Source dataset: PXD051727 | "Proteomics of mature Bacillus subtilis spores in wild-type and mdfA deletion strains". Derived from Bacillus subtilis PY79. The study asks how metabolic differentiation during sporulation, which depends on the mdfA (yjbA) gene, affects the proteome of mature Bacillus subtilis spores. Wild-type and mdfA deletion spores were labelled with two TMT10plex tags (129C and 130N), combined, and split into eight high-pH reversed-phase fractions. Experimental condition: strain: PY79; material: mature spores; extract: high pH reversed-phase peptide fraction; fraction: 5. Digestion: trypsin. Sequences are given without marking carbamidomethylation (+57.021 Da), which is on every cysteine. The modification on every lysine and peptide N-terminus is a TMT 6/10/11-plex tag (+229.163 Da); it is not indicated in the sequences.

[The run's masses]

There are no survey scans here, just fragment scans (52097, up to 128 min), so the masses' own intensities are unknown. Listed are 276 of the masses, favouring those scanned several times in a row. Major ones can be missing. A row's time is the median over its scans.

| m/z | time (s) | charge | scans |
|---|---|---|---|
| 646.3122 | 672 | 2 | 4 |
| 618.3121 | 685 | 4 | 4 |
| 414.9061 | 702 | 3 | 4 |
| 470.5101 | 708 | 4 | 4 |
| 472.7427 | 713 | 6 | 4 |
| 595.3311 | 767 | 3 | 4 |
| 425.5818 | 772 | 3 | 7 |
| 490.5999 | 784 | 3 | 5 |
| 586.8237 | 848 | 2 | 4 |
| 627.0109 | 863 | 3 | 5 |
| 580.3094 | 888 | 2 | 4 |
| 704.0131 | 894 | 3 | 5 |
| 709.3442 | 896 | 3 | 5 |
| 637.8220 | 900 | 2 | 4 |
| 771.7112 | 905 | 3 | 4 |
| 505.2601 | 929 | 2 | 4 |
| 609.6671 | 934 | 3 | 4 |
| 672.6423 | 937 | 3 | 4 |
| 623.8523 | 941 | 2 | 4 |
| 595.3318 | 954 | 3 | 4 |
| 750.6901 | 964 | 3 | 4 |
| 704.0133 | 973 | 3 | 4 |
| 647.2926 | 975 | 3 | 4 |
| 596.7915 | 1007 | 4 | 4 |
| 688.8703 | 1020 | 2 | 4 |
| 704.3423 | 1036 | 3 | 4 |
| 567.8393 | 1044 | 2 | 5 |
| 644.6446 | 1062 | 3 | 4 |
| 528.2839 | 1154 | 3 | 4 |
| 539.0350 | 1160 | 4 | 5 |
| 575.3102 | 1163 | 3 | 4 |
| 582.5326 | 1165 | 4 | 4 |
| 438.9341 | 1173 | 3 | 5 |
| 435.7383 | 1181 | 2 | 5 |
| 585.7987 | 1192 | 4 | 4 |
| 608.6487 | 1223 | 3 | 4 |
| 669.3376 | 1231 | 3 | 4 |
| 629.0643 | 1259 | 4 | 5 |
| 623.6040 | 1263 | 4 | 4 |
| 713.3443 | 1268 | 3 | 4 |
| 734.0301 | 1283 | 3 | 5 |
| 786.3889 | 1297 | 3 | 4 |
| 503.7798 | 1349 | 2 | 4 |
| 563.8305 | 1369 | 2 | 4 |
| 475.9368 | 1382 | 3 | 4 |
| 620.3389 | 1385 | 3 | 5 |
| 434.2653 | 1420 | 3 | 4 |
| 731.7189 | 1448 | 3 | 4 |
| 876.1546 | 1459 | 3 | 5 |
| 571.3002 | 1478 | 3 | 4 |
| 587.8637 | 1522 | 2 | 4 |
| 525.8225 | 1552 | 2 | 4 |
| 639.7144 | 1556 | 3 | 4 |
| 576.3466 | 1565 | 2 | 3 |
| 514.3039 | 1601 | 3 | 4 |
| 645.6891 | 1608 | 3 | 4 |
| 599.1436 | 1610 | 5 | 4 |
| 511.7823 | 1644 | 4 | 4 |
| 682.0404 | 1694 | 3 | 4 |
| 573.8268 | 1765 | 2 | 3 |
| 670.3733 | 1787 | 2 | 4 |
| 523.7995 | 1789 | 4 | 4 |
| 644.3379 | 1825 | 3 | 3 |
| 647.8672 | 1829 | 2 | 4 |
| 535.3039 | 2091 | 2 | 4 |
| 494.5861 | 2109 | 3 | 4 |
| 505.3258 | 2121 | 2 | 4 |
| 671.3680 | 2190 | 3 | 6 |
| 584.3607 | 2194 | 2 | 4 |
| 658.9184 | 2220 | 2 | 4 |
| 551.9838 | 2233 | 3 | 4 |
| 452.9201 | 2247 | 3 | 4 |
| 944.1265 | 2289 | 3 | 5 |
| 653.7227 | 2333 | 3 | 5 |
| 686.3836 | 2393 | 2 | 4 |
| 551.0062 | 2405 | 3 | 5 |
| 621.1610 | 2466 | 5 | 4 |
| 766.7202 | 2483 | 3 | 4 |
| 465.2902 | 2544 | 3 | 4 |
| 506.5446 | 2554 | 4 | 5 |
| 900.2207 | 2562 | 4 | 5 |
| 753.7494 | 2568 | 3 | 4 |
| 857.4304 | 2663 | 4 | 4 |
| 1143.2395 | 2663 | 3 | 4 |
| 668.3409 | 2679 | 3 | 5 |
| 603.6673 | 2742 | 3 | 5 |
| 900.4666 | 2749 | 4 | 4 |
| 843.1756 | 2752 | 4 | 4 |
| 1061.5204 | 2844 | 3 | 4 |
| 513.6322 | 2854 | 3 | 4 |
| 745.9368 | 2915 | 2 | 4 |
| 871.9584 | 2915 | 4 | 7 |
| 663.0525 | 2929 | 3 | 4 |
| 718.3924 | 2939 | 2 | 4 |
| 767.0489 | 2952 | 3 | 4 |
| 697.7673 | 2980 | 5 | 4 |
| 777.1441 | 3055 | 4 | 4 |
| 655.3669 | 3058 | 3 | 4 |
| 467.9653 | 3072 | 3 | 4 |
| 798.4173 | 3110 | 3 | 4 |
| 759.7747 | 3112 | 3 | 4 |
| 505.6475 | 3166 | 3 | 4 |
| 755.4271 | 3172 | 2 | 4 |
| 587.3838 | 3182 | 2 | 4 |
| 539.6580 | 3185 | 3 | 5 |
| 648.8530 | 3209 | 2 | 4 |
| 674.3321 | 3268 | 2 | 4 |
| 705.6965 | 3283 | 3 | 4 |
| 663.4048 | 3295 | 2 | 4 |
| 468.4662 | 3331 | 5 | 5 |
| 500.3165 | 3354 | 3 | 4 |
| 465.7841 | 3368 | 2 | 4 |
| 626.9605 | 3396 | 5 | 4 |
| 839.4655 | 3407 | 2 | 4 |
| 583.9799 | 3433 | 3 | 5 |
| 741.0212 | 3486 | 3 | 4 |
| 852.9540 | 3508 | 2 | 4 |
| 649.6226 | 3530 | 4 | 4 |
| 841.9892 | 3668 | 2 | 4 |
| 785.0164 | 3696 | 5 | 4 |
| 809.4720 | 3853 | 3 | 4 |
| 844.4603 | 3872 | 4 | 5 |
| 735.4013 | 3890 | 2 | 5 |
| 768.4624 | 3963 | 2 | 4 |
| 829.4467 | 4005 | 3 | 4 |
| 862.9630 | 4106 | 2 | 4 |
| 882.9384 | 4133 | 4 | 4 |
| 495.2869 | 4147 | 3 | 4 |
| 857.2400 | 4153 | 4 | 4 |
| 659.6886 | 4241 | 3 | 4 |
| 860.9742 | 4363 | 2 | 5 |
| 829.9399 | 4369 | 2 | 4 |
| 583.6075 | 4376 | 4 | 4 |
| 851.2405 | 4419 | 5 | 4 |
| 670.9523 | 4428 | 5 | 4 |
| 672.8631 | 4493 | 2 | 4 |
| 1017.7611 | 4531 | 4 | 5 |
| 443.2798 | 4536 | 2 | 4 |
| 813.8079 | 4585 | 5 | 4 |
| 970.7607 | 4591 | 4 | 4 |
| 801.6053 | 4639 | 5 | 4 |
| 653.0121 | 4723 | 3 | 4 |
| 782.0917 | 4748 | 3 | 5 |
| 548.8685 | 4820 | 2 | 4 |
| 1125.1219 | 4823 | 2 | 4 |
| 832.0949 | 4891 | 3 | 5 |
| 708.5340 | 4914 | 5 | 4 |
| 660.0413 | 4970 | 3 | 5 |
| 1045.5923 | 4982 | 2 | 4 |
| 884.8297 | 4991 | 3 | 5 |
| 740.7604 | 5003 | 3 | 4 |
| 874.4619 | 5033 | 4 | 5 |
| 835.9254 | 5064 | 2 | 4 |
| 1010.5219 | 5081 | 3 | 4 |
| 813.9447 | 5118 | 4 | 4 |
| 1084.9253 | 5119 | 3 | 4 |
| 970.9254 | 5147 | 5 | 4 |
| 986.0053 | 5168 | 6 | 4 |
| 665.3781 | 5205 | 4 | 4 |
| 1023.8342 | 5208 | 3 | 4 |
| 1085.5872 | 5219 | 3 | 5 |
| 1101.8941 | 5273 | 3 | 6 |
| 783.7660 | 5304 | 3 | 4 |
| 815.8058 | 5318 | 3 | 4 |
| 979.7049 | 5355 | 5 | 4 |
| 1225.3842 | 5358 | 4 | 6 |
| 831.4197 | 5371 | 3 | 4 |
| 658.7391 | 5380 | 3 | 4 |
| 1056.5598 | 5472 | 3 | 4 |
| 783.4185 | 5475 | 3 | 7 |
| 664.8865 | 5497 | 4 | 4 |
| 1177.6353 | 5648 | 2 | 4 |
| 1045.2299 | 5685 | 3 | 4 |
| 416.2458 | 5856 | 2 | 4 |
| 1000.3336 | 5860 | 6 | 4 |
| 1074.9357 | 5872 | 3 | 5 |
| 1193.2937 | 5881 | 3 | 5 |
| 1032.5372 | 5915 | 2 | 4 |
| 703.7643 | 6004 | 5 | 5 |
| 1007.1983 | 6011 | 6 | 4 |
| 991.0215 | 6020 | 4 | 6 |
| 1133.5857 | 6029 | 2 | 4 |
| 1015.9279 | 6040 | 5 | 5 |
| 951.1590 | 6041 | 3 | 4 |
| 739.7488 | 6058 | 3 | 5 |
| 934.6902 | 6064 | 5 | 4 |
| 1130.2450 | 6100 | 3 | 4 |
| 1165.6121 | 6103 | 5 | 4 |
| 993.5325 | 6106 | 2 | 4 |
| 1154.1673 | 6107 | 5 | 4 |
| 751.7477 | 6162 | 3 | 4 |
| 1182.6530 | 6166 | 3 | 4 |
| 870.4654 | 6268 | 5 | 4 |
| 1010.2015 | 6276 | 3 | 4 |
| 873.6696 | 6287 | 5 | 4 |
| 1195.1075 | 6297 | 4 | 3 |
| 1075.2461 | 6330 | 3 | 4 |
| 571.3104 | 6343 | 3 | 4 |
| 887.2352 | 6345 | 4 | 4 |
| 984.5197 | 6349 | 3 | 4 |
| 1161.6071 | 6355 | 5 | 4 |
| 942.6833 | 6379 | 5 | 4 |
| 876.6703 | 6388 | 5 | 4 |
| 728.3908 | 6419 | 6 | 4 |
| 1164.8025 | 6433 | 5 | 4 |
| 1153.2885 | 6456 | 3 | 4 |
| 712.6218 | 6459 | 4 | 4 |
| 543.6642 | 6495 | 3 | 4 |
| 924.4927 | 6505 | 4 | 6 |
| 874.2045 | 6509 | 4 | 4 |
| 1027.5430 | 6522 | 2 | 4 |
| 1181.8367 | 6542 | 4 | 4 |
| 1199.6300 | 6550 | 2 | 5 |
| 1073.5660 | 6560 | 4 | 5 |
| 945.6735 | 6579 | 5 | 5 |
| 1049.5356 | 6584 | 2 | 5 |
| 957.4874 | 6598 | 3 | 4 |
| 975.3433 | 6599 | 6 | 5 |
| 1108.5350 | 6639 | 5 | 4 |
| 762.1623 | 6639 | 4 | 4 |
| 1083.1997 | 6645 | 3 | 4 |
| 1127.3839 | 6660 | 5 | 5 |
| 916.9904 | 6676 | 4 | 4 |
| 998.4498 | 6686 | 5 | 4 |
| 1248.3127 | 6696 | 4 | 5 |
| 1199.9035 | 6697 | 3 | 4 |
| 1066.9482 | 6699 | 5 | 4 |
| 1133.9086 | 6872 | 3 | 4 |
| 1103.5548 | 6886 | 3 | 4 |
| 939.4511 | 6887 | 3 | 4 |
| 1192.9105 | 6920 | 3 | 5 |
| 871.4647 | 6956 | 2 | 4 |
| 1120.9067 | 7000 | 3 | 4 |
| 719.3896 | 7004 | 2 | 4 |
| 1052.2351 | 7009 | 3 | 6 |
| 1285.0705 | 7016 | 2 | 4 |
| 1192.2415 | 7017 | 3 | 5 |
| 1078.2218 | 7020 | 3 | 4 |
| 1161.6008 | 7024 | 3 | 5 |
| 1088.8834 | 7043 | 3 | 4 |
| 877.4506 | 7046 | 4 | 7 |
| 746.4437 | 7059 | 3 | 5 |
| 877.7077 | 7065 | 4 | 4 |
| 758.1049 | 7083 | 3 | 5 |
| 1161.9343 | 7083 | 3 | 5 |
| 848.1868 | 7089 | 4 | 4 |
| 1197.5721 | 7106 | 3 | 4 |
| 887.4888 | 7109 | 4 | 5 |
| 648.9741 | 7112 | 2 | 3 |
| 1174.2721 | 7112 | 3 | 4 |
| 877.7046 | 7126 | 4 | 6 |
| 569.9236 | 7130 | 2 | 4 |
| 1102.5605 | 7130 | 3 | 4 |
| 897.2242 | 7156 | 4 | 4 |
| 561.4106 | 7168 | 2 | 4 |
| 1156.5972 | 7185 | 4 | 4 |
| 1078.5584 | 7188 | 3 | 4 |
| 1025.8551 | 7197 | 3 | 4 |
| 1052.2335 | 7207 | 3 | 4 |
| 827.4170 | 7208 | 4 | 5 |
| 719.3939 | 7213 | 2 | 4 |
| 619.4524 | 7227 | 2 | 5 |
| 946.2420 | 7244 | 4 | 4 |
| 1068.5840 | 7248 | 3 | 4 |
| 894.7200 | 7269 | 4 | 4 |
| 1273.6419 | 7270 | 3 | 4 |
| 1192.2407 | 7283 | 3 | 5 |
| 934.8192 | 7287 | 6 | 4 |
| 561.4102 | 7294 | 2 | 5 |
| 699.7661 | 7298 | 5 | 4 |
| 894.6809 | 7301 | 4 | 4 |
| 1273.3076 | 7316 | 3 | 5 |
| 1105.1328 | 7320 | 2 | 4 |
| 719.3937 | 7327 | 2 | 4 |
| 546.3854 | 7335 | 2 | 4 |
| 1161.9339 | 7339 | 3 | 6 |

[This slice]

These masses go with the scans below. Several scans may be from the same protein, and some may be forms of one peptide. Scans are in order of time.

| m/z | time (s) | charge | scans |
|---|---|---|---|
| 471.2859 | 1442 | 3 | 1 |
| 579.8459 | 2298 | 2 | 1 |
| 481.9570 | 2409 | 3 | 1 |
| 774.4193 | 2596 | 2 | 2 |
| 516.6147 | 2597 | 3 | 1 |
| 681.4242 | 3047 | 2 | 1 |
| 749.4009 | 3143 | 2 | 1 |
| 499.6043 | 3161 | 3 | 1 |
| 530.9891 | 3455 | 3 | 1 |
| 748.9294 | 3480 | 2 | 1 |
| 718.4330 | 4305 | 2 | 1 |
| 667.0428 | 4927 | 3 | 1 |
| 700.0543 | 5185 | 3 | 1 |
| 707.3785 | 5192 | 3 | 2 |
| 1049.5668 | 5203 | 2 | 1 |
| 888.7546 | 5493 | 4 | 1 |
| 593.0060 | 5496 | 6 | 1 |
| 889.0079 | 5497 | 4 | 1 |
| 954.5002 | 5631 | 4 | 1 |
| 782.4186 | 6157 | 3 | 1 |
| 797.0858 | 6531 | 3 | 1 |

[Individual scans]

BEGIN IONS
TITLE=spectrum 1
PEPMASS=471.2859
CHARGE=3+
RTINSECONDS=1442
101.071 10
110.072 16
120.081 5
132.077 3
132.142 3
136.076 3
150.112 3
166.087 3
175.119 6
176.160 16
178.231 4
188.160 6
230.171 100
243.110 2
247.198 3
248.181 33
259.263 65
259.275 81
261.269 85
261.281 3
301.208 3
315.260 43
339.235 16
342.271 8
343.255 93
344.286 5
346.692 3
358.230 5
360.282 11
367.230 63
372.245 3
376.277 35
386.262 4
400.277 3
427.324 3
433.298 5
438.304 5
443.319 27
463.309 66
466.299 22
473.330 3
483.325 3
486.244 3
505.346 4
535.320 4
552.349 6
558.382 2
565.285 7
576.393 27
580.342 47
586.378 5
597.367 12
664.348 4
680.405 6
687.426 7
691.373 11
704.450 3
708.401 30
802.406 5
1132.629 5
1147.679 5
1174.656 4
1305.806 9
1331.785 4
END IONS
What it could be:
1. HVNQQLSK, probability 0.99
Peak identities: imm. Q (101.071) | imm. H (110.072) | whole tag (230.171) | a1 (339.235) | b1 (367.230) | y1 (376.277) | a2 (438.304) | y2 (463.309) | b2 (466.299) | a3 (552.349) | y3-H2O (558.382) | y3 (576.393) | b3 (580.342) | a4 (680.405) | y4-NH3 (687.426) | b4-NH3 (691.373) | y4 (704.450) | b4 (708.401)

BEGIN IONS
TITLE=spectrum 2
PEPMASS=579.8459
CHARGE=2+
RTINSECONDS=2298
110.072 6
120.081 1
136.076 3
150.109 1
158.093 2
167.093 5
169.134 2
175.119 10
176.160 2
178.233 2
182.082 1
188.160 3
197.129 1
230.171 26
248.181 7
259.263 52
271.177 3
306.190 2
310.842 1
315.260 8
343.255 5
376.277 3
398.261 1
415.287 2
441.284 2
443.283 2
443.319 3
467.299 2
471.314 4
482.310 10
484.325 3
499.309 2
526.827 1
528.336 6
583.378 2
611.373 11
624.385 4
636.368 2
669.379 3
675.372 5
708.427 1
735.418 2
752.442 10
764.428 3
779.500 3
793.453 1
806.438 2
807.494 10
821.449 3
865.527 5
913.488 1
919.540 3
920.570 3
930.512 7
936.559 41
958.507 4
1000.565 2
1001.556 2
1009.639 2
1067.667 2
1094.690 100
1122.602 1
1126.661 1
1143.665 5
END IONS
What it could be:
1. IQGM[+15.9949]PVIR, probability 0.90
Peak identities: y1-NH3 (158.093) | y1 (175.119) | whole tag (230.171) | y2-NH3 (271.177) | a1 (315.260) | b1 (343.255) | a2 (443.319) | y4-NH3 (467.299) | b2 (471.314) | y4 (484.325) | b3 (528.336) | b4-CH4SO (611.373) | y6-CH4SO (624.385) | b4 (675.372) | b5-CH4SO (708.427) | y7-CH4SO (752.442) | b6-CH4SO (807.494)

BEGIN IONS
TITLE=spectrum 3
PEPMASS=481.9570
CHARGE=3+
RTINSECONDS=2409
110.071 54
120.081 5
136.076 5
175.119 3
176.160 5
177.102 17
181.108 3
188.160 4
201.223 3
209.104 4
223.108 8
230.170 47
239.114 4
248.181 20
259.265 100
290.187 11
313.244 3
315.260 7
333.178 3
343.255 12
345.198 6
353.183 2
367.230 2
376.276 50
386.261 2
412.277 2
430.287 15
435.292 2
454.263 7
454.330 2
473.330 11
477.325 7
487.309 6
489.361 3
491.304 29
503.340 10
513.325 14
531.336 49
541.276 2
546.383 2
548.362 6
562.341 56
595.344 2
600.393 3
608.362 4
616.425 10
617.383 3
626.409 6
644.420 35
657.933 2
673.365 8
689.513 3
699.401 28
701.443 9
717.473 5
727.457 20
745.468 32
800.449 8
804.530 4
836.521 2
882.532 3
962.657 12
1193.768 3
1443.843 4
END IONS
What it could be:
1. LSTITHADK, probability 0.99
Peak identities: imm. H (110.071) | int(HA-CO) (181.108) | int(HA) (209.104) | whole tag (230.170) | int(TH) (239.114) | a1 (315.260) | b1 (343.255) | y1 (376.276) | b2-H2O (412.277) | b2 (430.287) | y2 (491.304) | a3 (503.340) | b3-H2O (513.325) | b3 (531.336) | y3 (562.341) | a4 (616.425) | b4-H2O (626.409) | b4 (644.420) | y4 (699.401) | a5 (717.473) | b5-H2O (727.457) | b5 (745.468) | y5 (800.449) | b6 (882.532)

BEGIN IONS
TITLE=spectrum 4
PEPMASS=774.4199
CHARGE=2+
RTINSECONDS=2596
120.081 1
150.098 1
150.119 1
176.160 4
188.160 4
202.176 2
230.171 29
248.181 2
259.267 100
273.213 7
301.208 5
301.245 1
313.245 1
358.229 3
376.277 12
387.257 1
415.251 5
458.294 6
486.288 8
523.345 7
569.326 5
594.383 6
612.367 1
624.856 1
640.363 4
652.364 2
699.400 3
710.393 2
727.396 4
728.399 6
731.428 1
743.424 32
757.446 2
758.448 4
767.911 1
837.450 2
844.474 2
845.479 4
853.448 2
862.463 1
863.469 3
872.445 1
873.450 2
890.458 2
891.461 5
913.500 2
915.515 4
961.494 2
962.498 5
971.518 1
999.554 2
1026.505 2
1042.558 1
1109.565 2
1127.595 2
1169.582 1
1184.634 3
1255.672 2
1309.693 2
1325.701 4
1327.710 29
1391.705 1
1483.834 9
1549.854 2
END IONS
What it could be:
1. AGGAM[+15.9949]ASYAFK, probability 0.99
Peak identities: imm. F (120.081) | whole tag (230.171) | a1 (273.213) | b1 (301.208) | b2 (358.229) | y1 (376.277) | a3 (387.257) | b3 (415.251) | a4 (458.294) | b4 (486.288) | y2 (523.345) | b5-CH4SO (569.326) | y3 (594.383) | b6-CH4SO (640.363) | b7-CH4SO (727.396) | y4 (757.446) | y5 (844.474) | b8-CH4SO (890.458) | y6 (915.515) | b9-CH4SO (961.494)

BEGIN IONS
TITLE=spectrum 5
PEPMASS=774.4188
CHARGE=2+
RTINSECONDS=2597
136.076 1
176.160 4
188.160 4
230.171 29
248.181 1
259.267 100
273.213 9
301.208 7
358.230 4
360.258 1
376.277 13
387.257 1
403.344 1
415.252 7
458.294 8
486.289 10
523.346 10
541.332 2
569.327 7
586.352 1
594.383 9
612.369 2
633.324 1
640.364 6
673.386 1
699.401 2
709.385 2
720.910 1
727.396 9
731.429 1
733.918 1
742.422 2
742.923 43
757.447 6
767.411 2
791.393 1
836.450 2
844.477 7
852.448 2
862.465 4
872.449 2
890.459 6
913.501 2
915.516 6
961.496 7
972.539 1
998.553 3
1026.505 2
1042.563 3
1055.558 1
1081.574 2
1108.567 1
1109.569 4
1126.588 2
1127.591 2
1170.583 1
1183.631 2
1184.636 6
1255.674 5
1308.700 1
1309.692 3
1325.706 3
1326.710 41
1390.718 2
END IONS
The same precursor as scan 4 and at about the same time. The peaks in common include that scan's b3, b4, y1, y2, y3, y4, y5 and y6.
What it could be:
1. AGGAM[+15.9949]ASYAFK, probability 0.99
Peak identities: imm. Y (136.076) | whole tag (230.171) | a1 (273.213) | b1 (301.208) | b2 (358.230) | y1 (376.277) | a3 (387.257) | b3 (415.252) | a4 (458.294) | b4 (486.289) | y2 (523.346) | b5-CH4SO (569.327) | y3 (594.383) | b5 (633.324) | b6-CH4SO (640.364) | b7-CH4SO (727.396) | precursor-CH4SO^2 (742.422) | y4 (757.447) | b7 (791.393) | y5 (844.477) | b8-CH4SO (890.459) | y6 (915.516) | b9-CH4SO (961.496) | y7-CH4SO (998.553) | b10-CH4SO (1108.567) | y10-CH4SO (1183.631)

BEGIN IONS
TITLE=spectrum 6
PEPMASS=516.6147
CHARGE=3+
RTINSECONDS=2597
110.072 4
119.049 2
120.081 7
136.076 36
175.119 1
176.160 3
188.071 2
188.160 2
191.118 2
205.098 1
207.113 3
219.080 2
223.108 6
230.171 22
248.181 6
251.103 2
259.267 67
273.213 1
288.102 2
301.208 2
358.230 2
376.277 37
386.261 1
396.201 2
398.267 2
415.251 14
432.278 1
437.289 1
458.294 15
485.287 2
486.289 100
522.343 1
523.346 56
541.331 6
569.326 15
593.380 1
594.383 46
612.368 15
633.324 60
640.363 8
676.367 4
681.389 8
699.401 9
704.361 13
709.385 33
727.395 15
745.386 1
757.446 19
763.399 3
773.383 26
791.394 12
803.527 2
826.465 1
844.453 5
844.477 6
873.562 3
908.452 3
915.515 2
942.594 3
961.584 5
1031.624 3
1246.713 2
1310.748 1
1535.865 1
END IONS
The same neutral mass as scan 5, in a different charge state and at about the same time. Recurring here: scan 5's b5, b7, y1, y2, y3, y4, y5 and y6.
What it could be:
1. AGGAM[+15.9949]ASYAFK, probability 0.99
Peak identities: imm. F (120.081) | imm. Y (136.076) | int(AM[+15.9949]) (219.080) | int(SY-CO) (223.108) | whole tag (230.171) | int(SY) (251.103) | a1 (273.213) | b1 (301.208) | b2 (358.230) | y1 (376.277) | b3 (415.251) | a4 (458.294) | b4 (486.289) | y2 (523.346) | b5-CH4SO (569.326) | y3 (594.383) | b5 (633.324) | b6-CH4SO (640.363) | a6 (676.367) | b6 (704.361) | b7-CH4SO (727.395) | y4 (757.446) | a7 (763.399) | b7-H2O (773.383) | b7 (791.394) | y5-H2O (826.465) | y5 (844.477) | y6 (915.515)

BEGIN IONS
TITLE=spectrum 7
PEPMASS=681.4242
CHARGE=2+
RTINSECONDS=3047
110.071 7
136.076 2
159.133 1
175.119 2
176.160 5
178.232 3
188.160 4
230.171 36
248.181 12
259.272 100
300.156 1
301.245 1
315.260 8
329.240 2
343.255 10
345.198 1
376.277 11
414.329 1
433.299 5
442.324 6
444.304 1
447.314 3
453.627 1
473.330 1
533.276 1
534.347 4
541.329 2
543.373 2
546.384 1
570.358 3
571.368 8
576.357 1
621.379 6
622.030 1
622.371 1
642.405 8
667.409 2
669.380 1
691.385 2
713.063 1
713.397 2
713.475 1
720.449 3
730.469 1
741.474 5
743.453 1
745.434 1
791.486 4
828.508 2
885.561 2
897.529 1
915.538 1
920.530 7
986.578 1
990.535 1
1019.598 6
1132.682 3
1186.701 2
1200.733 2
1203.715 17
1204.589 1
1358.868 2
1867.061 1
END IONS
What it could be:
1. LVEAVSSAK, probability 0.99
Peak identities: whole tag (230.171) | int(VEA) (300.156) | a1 (315.260) | b1 (343.255) | y1 (376.277) | a2 (414.329) | b2 (442.324) | y2 (447.314) | y3 (534.347) | a3 (543.373) | b3 (571.368) | y4 (621.379) | b4 (642.405) | a5 (713.475) | y5 (720.449) | b5 (741.474) | y6 (791.486) | b6 (828.508) | b7-H2O (897.529) | b7 (915.538) | y7 (920.530) | b8 (986.578) | y8 (1019.598)

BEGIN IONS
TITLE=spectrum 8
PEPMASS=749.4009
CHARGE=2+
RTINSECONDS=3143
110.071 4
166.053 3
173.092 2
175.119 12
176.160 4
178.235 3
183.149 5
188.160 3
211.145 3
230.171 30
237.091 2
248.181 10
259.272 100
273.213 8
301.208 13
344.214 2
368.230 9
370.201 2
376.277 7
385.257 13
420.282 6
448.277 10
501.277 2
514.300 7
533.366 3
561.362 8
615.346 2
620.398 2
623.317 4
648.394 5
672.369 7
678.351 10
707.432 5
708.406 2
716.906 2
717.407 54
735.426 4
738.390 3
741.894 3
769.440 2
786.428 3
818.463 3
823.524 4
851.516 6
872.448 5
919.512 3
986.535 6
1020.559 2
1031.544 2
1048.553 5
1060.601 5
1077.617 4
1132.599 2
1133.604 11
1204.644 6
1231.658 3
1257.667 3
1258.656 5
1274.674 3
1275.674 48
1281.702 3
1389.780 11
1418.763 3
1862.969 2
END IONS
What it could be:
1. AFLSSM[+15.9949]TEPIR isolated at M+1, probability 0.99
Peak identities: y1 (175.119) | whole tag (230.171) | a1 (273.213) | b1 (301.208) | y3-NH3 (368.230) | y3 (385.257) | a2 (420.282) | b2 (448.277) | y4 (514.300) | a3 (533.366) | b3 (561.362) | y5 (615.346) | a4 (620.398) | b4 (648.394) | a5 (707.432) | precursor-CH4SO^2 (716.906) | precursor-CH4SO^2+i (717.407) | b5 (735.426) | b6-CH4SO (818.463) | y8-CH4SO (872.448) | b7-CH4SO (919.512) | b8-CH4SO (1048.553) | y10-CH4SO (1132.599) | y10-CH4SO+i (1133.604)

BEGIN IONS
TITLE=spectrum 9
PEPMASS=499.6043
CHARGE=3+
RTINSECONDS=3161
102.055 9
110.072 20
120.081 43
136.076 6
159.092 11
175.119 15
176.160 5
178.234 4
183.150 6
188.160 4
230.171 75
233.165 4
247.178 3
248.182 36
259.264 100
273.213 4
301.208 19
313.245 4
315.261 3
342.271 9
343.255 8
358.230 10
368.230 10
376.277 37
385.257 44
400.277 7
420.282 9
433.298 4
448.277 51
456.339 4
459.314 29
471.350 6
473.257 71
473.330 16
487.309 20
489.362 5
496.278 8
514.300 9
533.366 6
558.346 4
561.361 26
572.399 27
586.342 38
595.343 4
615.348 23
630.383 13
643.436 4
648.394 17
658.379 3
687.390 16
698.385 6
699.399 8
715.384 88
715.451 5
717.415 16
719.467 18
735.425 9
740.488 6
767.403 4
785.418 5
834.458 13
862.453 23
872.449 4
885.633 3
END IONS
What it could be:
1. AFLSSM[+15.9949]TEPIR, probability 0.99
Peak identities: imm. E (102.055) | imm. F (120.081) | y1 (175.119) | whole tag (230.171) | a1 (273.213) | b1 (301.208) | y3-NH3 (368.230) | y3 (385.257) | a2 (420.282) | b2 (448.277) | y4 (514.300) | a3 (533.366) | b3 (561.361) | y5 (615.348) | b4-H2O (630.383) | b4 (648.394) | y6-CH4SO (698.385) | b5-H2O (717.415) | b5 (735.425) | y7-CH4SO (785.418) | y8-CH4SO (872.449)

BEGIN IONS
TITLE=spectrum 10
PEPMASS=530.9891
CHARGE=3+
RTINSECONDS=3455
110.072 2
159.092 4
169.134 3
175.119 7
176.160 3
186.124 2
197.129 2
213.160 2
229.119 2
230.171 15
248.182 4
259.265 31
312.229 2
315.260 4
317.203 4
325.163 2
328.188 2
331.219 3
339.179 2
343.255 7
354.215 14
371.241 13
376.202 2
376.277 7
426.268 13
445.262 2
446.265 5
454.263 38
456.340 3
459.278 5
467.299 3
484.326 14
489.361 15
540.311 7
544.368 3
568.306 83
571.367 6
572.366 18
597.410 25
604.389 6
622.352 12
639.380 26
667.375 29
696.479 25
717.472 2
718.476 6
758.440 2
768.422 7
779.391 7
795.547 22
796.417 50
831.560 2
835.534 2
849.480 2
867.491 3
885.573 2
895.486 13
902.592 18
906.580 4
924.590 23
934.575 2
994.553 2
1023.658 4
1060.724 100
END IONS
What it could be:
1. SHNVEVVLLPVR, probability 0.99
Peak identities: imm. H (110.072) | int(PV-CO) (169.134) | y1 (175.119) | y3^2 (186.124) | int(PV) (197.129) | int(VL) (213.160) | int(VE) (229.119) | whole tag (230.171) | int(VVL) (312.229) | b1 (317.203) | int(VEV) (328.188) | y3-NH3 (354.215) | y3 (371.241) | a2 (426.268) | b2 (454.263) | y4-NH3 (467.299) | y4 (484.326) | a3 (540.311) | b3 (568.306) | y5 (597.410) | a4 (639.380) | b4 (667.375) | y6 (696.479) | a5 (768.422) | b5-NH3 (779.391) | y7 (795.547) | b5 (796.417) | a6 (867.491) | b6 (895.486) | y8-H2O (906.580) | y8 (924.590) | b7 (994.553) | y9 (1023.658)

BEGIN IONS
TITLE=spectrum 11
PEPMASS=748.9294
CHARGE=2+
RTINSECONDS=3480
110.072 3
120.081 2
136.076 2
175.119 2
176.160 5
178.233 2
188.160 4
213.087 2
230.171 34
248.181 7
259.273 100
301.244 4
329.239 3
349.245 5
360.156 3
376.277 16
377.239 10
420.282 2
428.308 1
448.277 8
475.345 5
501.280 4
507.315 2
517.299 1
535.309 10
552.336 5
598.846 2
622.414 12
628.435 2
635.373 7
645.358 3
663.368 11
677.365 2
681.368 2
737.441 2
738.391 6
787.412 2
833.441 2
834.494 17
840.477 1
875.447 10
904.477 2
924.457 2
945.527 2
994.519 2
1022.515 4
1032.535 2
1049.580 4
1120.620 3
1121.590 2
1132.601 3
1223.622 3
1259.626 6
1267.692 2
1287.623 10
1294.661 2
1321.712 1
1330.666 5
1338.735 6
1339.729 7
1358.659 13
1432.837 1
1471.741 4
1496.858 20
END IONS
What it could be:
1. FASQPDFVK, probability 0.99
Peak identities: imm. F (120.081) | whole tag (230.171) | a1 (349.245) | int(PDF) (360.156) | y1 (376.277) | b1 (377.239) | a2 (420.282) | b2 (448.277) | y2 (475.345) | a3 (507.315) | b3-H2O (517.299) | b3 (535.309) | y3 (622.414) | a4 (635.373) | b4-H2O (645.358) | b4 (663.368) | y4 (737.441) | y5 (834.494) | b6 (875.447) | y6-NH3 (945.527) | a7 (994.519) | b7 (1022.515) | y7 (1049.580) | y8 (1120.620) | b8 (1121.590) | precursor (1496.858)

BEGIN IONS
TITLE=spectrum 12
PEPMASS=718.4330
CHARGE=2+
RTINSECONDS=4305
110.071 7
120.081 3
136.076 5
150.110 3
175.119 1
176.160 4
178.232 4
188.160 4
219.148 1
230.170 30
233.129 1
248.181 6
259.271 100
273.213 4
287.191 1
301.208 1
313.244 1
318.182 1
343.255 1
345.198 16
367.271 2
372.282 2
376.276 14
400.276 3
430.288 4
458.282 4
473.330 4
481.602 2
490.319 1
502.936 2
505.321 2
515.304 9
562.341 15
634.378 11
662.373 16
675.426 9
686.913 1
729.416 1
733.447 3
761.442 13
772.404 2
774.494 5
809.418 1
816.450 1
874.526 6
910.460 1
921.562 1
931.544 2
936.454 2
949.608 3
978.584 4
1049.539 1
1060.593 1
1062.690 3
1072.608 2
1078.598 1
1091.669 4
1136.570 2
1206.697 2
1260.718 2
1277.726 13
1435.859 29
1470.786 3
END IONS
What it could be:
1. DIGFVIGEK, probability 0.99
Peak identities: imm. F (120.081) | whole tag (230.170) | int(IGF) (318.182) | b1 (345.198) | y1 (376.276) | a2 (430.288) | b2 (458.282) | y2 (505.321) | b3 (515.304) | y3 (562.341) | a4 (634.378) | b4 (662.373) | y4 (675.426) | a5 (733.447) | b5 (761.442) | y5 (774.494) | b6 (874.526) | y6 (921.562) | b7 (931.544) | y7 (978.584) | b8 (1060.593) | y8 (1091.669) | precursor (1435.859)

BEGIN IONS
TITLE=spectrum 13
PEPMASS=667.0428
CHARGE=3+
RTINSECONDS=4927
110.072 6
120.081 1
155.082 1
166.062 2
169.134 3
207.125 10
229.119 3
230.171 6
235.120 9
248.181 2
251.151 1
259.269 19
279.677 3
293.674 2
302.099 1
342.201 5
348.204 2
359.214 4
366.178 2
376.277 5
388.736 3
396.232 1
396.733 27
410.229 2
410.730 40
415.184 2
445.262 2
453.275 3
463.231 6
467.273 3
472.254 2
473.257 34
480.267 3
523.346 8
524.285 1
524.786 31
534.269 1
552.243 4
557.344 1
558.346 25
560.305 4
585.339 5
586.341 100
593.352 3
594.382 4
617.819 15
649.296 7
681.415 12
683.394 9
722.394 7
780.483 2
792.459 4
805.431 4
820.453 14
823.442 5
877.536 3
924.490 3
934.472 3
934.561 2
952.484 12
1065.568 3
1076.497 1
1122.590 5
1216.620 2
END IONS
What it could be:
1. SYLETELGPVSAFK, probability 0.99
Peak identities: imm. F (120.081) | whole tag (230.171) | y1 (376.277) | b2 (480.267) | y2 (523.346) | b3 (593.352) | y3 (594.382) | y4 (681.415) | b4 (722.394) | y5 (780.483) | b5-H2O (805.431) | b5 (823.442) | y6 (877.536) | a6 (924.490) | b6-H2O (934.472) | y7 (934.561) | b6 (952.484) | b7 (1065.568) | b8 (1122.590)

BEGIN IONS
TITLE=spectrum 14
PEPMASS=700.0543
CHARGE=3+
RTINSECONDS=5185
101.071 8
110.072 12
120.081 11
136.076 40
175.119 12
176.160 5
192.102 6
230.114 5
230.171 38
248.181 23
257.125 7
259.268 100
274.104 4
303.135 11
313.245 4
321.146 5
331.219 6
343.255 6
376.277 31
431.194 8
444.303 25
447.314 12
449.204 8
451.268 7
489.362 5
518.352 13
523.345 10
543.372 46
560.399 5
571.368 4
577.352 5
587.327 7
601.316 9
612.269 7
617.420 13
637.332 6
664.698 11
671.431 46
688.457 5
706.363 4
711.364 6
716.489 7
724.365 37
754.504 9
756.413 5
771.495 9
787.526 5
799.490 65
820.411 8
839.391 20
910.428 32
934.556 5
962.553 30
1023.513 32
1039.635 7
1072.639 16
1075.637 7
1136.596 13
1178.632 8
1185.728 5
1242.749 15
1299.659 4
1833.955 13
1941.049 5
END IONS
What it could be:
1. TLVQQYLLADSGELYR, probability 0.99
Peak identities: imm. Q (101.071) | imm. Y (136.076) | y1 (175.119) | whole tag (230.171) | int(QQ) (257.125) | int(ADS) (274.104) | b1 (331.219) | b2 (444.303) | y3 (451.268) | b3 (543.372) | y5 (637.332) | b4 (671.431) | y6 (724.365) | a5 (771.495) | b5 (799.490) | y7 (839.391) | y8 (910.428) | a6 (934.556) | b6 (962.553) | y9 (1023.513) | b7 (1075.637) | y10 (1136.596) | y11 (1299.659)

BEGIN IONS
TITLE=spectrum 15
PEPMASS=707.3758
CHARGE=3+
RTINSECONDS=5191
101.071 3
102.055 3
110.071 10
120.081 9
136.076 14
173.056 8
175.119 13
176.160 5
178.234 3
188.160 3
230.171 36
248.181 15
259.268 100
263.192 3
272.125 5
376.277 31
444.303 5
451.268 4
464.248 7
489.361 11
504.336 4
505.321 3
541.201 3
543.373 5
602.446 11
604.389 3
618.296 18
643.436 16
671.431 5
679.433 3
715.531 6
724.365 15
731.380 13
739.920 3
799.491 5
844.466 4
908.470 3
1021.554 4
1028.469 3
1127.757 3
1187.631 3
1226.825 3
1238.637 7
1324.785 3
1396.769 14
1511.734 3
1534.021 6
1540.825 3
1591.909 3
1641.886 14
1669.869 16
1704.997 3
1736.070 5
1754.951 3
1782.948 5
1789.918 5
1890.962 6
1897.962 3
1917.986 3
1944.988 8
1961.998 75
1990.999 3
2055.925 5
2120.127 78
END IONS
Against scan 14, this peptide measures about 21.96 Da heavier. The peaks in common include that scan's b2, b3, b4, b5, y1, y3 and y6.
What it could be:
1. TLVQQYLLADSGELYR plus a sodium ion in place of a proton (+21.982 Da), site not determined, probability 0.90
Peak identities: imm. Q (101.071) | imm. E (102.055) | imm. Y (136.076) | y1 (175.119) | whole tag (230.171) | b2 (444.303) | y3 (451.268) | b3 (543.373) | a4 (643.436) | b4 (671.431) | y6 (724.365) | b5 (799.491) | y9-NH3 (1028.469) | b10 (1396.769) | b12 (1540.825) | b13 (1669.869) | a14 (1754.951) | b14 (1782.948) | y15 (1789.918) | precursor (2120.127)

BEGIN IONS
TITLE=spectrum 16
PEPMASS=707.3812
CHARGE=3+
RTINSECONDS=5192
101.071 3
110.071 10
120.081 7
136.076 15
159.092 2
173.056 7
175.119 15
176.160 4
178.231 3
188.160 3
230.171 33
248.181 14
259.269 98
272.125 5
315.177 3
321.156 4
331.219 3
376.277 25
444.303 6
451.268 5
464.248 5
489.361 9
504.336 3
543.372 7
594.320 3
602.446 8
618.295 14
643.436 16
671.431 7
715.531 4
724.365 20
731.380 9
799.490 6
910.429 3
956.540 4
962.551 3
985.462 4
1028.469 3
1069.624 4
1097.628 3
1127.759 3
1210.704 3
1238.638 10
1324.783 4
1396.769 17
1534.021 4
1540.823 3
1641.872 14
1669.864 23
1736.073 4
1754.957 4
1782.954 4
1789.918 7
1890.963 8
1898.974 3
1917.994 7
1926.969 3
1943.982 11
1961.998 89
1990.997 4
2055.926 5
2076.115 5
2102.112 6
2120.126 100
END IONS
The same neutral mass and time as scan 15, whose b5, b10, b12, b13, b14, y3, y6 and y15 are here too. So this is probably the same peptide, though this scan can't settle it alone.
What it could be: no confident match

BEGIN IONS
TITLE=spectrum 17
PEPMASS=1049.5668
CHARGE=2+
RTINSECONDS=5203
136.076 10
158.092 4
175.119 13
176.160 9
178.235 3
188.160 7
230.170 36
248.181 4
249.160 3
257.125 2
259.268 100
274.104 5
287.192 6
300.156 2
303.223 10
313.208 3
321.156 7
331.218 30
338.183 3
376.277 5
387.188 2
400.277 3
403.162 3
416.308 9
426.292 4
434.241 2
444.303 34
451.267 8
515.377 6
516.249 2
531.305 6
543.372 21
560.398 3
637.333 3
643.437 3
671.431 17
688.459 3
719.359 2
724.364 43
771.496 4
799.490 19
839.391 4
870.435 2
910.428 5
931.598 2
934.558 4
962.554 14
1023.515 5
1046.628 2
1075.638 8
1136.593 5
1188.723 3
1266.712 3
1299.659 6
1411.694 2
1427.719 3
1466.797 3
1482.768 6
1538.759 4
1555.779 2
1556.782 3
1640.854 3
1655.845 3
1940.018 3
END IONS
The same neutral mass as scan 14, in a different charge state and at about the same time. The peaks in common include that scan's y3, y5, y6, y7, y8, y9, y10 and y11.
What it could be:
1. TLVQQYLLADSGELYR, probability 0.90
Peak identities: imm. Y (136.076) | y1-NH3 (158.092) | y1 (175.119) | whole tag (230.170) | int(QQ) (257.125) | int(ADS) (274.104) | int(LAD) (300.156) | a1 (303.223) | y2-NH3 (321.156) | b1 (331.218) | y2 (338.183) | int(LADS) (387.188) | a2 (416.308) | b2-H2O (426.292) | y3-NH3 (434.241) | b2 (444.303) | y3 (451.267) | a3 (515.377) | b3 (543.372) | y5 (637.333) | a4 (643.437) | b4 (671.431) | y6 (724.364) | a5 (771.496) | b5 (799.490) | y7 (839.391) | y8 (910.428) | a6 (934.558) | b6 (962.554) | y9 (1023.515) | b7 (1075.638) | y10 (1136.593) | b8 (1188.723) | y11 (1299.659) | y12 (1427.719) | y13-NH3 (1538.759) | y13 (1555.779) | y13+i (1556.782)
Probable second peptide in the scan: KGESVSYGAEYTAEKDTWIGTVPVGYADGWLR (4+, m/z 1049.05): y4 (531.305) | b6 (1046.628) | b8 (1266.712) | b10 (1466.797)

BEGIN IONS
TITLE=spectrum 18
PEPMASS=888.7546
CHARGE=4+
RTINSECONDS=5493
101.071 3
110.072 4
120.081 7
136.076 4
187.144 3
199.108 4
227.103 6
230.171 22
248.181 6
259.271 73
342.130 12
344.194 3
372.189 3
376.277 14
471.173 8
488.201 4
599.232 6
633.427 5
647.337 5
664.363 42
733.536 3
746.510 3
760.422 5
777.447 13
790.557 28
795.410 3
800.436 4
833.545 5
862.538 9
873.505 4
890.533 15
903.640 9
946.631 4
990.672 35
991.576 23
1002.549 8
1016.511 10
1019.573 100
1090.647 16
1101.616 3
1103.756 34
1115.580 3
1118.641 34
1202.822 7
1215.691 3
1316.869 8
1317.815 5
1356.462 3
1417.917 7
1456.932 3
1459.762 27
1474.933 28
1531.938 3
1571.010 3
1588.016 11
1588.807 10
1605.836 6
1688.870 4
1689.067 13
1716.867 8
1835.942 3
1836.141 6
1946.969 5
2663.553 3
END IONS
What it could be:
1. RYDLIEVPEDEQFTLGTNVLSIGKK, probability 0.99
Peak identities: imm. Q (101.071) | imm. F (120.081) | imm. Y (136.076) | int(PE-CO) (199.108) | int(PE) (227.103) | whole tag (230.171) | int(PED) (342.130) | int(GTNV) (372.189) | y1 (376.277) | int(PEDE) (471.173) | int(PEDEQ) (599.232) | b3-NH3 (647.337) | b3 (664.363) | y2 (733.536) | b4-NH3 (760.422) | b4 (777.447) | y3 (790.557) | a5 (862.538) | b5-NH3 (873.505) | b5 (890.533) | y4 (903.640) | y5 (990.672) | a6 (991.576) | b6-NH3 (1002.549) | b6 (1019.573) | a7 (1090.647) | b7-NH3 (1101.616) | y6 (1103.756) | b7 (1118.641) | y7 (1202.822) | b8 (1215.691) | y8 (1316.869) | y9 (1417.917) | y10-H2O (1456.932) | b10 (1459.762) | y10 (1474.933) | y11 (1588.016) | b11 (1588.807) | a12 (1688.870) | y12 (1689.067) | b12 (1716.867) | y13 (1836.141) | b14-H2O (1946.969)

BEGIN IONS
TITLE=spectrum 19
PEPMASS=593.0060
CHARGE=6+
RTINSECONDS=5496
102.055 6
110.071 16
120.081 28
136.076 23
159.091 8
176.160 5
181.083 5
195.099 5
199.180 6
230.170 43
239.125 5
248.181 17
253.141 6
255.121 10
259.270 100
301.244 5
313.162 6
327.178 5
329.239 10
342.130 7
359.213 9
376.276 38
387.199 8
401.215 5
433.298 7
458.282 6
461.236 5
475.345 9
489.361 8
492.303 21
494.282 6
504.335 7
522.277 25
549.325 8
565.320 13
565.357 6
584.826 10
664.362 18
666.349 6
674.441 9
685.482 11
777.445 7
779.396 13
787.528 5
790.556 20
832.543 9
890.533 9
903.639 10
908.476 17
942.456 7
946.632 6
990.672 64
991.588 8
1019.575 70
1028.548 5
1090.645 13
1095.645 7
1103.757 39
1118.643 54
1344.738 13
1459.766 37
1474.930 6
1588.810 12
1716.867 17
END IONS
What it could be:
1. RYDLIEVPEDEQFTLGTNVLSIGKK isolated at M+1, probability 0.98
Peak identities: imm. E (102.055) | imm. F (120.081) | imm. Y (136.076) | whole tag (230.170) | int(PED) (342.130) | y1 (376.276) | b3 (664.362) | b4 (777.445) | y3 (790.556) | b5 (890.533) | y4 (903.639) | y5 (990.672) | b6 (1019.575) | a7 (1090.645) | y6 (1103.757) | b7 (1118.643) | b9 (1344.738) | b10 (1459.766) | y10 (1474.930) | b11 (1588.810) | b12 (1716.867)

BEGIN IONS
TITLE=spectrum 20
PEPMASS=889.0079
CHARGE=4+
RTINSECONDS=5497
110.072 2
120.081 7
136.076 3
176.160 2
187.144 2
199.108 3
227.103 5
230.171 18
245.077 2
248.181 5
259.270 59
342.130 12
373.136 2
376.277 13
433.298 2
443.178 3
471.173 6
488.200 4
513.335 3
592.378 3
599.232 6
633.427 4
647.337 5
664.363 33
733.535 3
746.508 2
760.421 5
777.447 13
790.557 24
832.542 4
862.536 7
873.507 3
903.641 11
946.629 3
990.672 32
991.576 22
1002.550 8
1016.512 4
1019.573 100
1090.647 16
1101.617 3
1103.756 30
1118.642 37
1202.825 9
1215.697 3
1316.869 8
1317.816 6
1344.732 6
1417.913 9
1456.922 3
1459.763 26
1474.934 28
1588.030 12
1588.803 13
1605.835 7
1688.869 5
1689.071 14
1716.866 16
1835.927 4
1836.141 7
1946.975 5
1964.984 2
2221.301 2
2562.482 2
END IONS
What it could be:
1. RYDLIEVPEDEQFTLGTNVLSIGKK isolated at M+1, probability 0.99
Peak identities: imm. F (120.081) | imm. Y (136.076) | int(PE-CO) (199.108) | int(PE) (227.103) | whole tag (230.171) | int(ED) (245.077) | int(PED) (342.130) | int(DEQ) (373.136) | y1 (376.277) | int(PEDE) (471.173) | int(PEDEQ) (599.232) | b3-NH3 (647.337) | b3 (664.363) | y2 (733.535) | b4-NH3 (760.421) | b4 (777.447) | y3 (790.557) | b5-NH3 (873.507) | y4 (903.641) | y5 (990.672) | a6 (991.576) | b6-NH3 (1002.550) | b6 (1019.573) | a7 (1090.647) | b7-NH3 (1101.617) | y6 (1103.756) | b7 (1118.642) | y7 (1202.825) | b8 (1215.697) | y8 (1316.869) | b9 (1344.732) | y9 (1417.913) | y10-H2O (1456.922) | b10 (1459.763) | y10 (1474.934) | y11 (1588.030) | b11 (1588.803) | a12 (1688.869) | y12 (1689.071) | b12 (1716.866) | y13 (1836.141) | b14-H2O (1946.975) | b14 (1964.984)

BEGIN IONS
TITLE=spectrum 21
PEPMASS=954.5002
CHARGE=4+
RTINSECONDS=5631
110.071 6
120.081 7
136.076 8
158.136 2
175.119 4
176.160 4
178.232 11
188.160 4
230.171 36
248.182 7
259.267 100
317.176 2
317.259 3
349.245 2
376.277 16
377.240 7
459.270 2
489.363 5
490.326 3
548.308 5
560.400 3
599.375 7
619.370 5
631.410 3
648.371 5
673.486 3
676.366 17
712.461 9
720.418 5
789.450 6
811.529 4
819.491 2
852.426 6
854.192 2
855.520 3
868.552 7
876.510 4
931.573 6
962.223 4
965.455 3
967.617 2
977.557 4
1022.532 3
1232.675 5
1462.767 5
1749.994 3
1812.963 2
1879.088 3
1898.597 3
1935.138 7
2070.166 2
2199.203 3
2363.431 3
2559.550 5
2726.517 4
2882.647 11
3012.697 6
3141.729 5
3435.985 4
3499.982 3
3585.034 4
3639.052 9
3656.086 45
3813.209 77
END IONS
What it could be: no peptide assigned

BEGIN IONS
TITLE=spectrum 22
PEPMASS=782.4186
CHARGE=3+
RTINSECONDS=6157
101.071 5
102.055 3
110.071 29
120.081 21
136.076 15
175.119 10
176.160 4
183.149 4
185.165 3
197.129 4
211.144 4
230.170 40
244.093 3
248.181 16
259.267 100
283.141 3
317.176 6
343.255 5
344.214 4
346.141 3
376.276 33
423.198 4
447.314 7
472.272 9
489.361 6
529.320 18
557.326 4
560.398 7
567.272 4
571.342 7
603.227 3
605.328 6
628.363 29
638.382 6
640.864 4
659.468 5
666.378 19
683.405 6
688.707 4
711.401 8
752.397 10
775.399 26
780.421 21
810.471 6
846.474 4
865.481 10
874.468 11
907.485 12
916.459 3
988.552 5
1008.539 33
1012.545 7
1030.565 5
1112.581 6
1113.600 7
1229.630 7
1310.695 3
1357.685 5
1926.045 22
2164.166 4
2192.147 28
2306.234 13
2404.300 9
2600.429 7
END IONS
What it could be:
1. NQVGM[+15.9949]VLQDTFLFSETIR isolated at M+2, probability 0.95
Peak identities: imm. Q (101.071) | imm. E (102.055) | imm. F (120.081) | y1 (175.119) | whole tag (230.170) | b1 (344.214) | b2 (472.272) | b3 (571.342) | y5 (605.328) | b4 (628.363) | b5-CH4SO (711.401) | y6 (752.397) | b5 (775.399) | b6-CH4SO (810.471) | a6 (846.474) | y7 (865.481) | b6 (874.468) | y8 (1012.545) | y9 (1113.600)

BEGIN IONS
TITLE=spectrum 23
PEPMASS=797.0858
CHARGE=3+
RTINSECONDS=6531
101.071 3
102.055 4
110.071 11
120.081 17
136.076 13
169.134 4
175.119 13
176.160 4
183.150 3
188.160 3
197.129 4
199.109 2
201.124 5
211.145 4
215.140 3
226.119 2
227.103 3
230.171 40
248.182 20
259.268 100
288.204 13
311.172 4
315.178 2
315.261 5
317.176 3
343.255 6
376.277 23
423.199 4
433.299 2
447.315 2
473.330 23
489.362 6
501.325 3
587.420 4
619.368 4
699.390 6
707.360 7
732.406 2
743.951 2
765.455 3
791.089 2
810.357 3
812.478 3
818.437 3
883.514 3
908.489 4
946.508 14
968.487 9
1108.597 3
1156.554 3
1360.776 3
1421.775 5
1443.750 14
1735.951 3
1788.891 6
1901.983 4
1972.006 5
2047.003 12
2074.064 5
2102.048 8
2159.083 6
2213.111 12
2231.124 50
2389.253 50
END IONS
What it could be:
1. IGTSGSVDIAESIYSGLAELR plus a sodium ion in place of a proton (+21.982 Da), site not determined, probability 0.90
Peak identities: imm. E (102.055) | imm. Y (136.076) | y1 (175.119) | whole tag (230.171) | y2 (288.204) | a1 (315.261) | b1 (343.255) | a3 (473.330) | b3 (501.325) | b6 (732.406) | precursor-H2O^3 (791.089) | y8 (908.489) | b8 (946.508) | y10 (1108.597) | y13 (1443.750) | b16 (1788.891) | b17 (1901.983) | y20 (2047.003) | a19 (2074.064) | b19 (2102.048) | precursor (2389.253)

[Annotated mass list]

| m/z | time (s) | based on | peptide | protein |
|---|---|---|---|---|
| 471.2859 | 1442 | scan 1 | HVNQQLSK | ykgA |
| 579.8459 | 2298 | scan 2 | IQGM[+15.9949]PVIR | ygaD |
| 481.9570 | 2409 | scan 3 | LSTITHADK | ygaD |
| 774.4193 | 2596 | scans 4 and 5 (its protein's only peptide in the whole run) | AGGAM[+15.9949]ASYAFK | ywlG (rests on one peptide) |
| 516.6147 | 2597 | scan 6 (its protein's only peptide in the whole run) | AGGAM[+15.9949]ASYAFK | ywlG (rests on one peptide) |
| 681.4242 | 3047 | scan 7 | LVEAVSSAK | ilvB |
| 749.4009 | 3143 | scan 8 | AFLSSM[+15.9949]TEPIR isolated at M+1 | ykgA |
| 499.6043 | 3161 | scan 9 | AFLSSM[+15.9949]TEPIR | ykgA |
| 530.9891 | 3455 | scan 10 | SHNVEVVLLPVR | ykgA |
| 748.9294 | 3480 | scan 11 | FASQPDFVK | ilvB |
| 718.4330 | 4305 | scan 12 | DIGFVIGEK | ykgA |
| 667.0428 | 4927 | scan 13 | SYLETELGPVSAFK | yutE |
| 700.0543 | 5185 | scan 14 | TLVQQYLLADSGELYR | yutE |
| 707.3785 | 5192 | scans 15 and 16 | TLVQQYLLADSGELYR plus a sodium ion in place of a proton (+21.982 Da), site not determined | yutE |
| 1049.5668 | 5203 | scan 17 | TLVQQYLLADSGELYR | yutE |
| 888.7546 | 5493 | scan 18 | RYDLIEVPEDEQFTLGTNVLSIGKK | ykgA |
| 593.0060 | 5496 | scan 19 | RYDLIEVPEDEQFTLGTNVLSIGKK isolated at M+1 | ykgA |
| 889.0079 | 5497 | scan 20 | RYDLIEVPEDEQFTLGTNVLSIGKK isolated at M+1 | ykgA |
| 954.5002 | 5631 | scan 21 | unknown | - |
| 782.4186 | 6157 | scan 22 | NQVGM[+15.9949]VLQDTFLFSETIR isolated at M+2 | ygaD |
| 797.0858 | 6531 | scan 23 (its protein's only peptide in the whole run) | IGTSGSVDIAESIYSGLAELR, carrying a sodium ion in place of a proton (+21.982 Da) at an undetermined site | ywlG (rests on one peptide) |

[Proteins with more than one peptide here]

- Scans 1, 8, 9, 10, 12, 18, 19 and 20: 5 peptides of Uncharacterized protein YkgA (ykgA, O34497). These scans cover residues 68-79, 90-109, 214-238 and 248-255 of its 286 residues.
- Scans 2, 3 and 22: 3 peptides of Putative multidrug export ATP-binding/permease protein YgaD (ygaD, P71082). These scans cover residues 208-215, 416-433 and 537-545 of its 580 residues.
- Scans 4, 5, 6 and 23: 2 peptides of UPF0340 protein YwlG (ywlG, P39157). These scans cover residues 41-61 and 103-113 of its 180 residues.
- Scans 7 and 11: 2 peptides of Acetolactate synthase large subunit (ilvB, P37251). These scans cover residues 210-218 and 504-512 of its 574 residues.
- Scans 13, 14, 15 and 17: 2 peptides of Putative RNase YutE (yutE, O32126). These scans cover residues 98-113 and 131-144 of its 144 residues.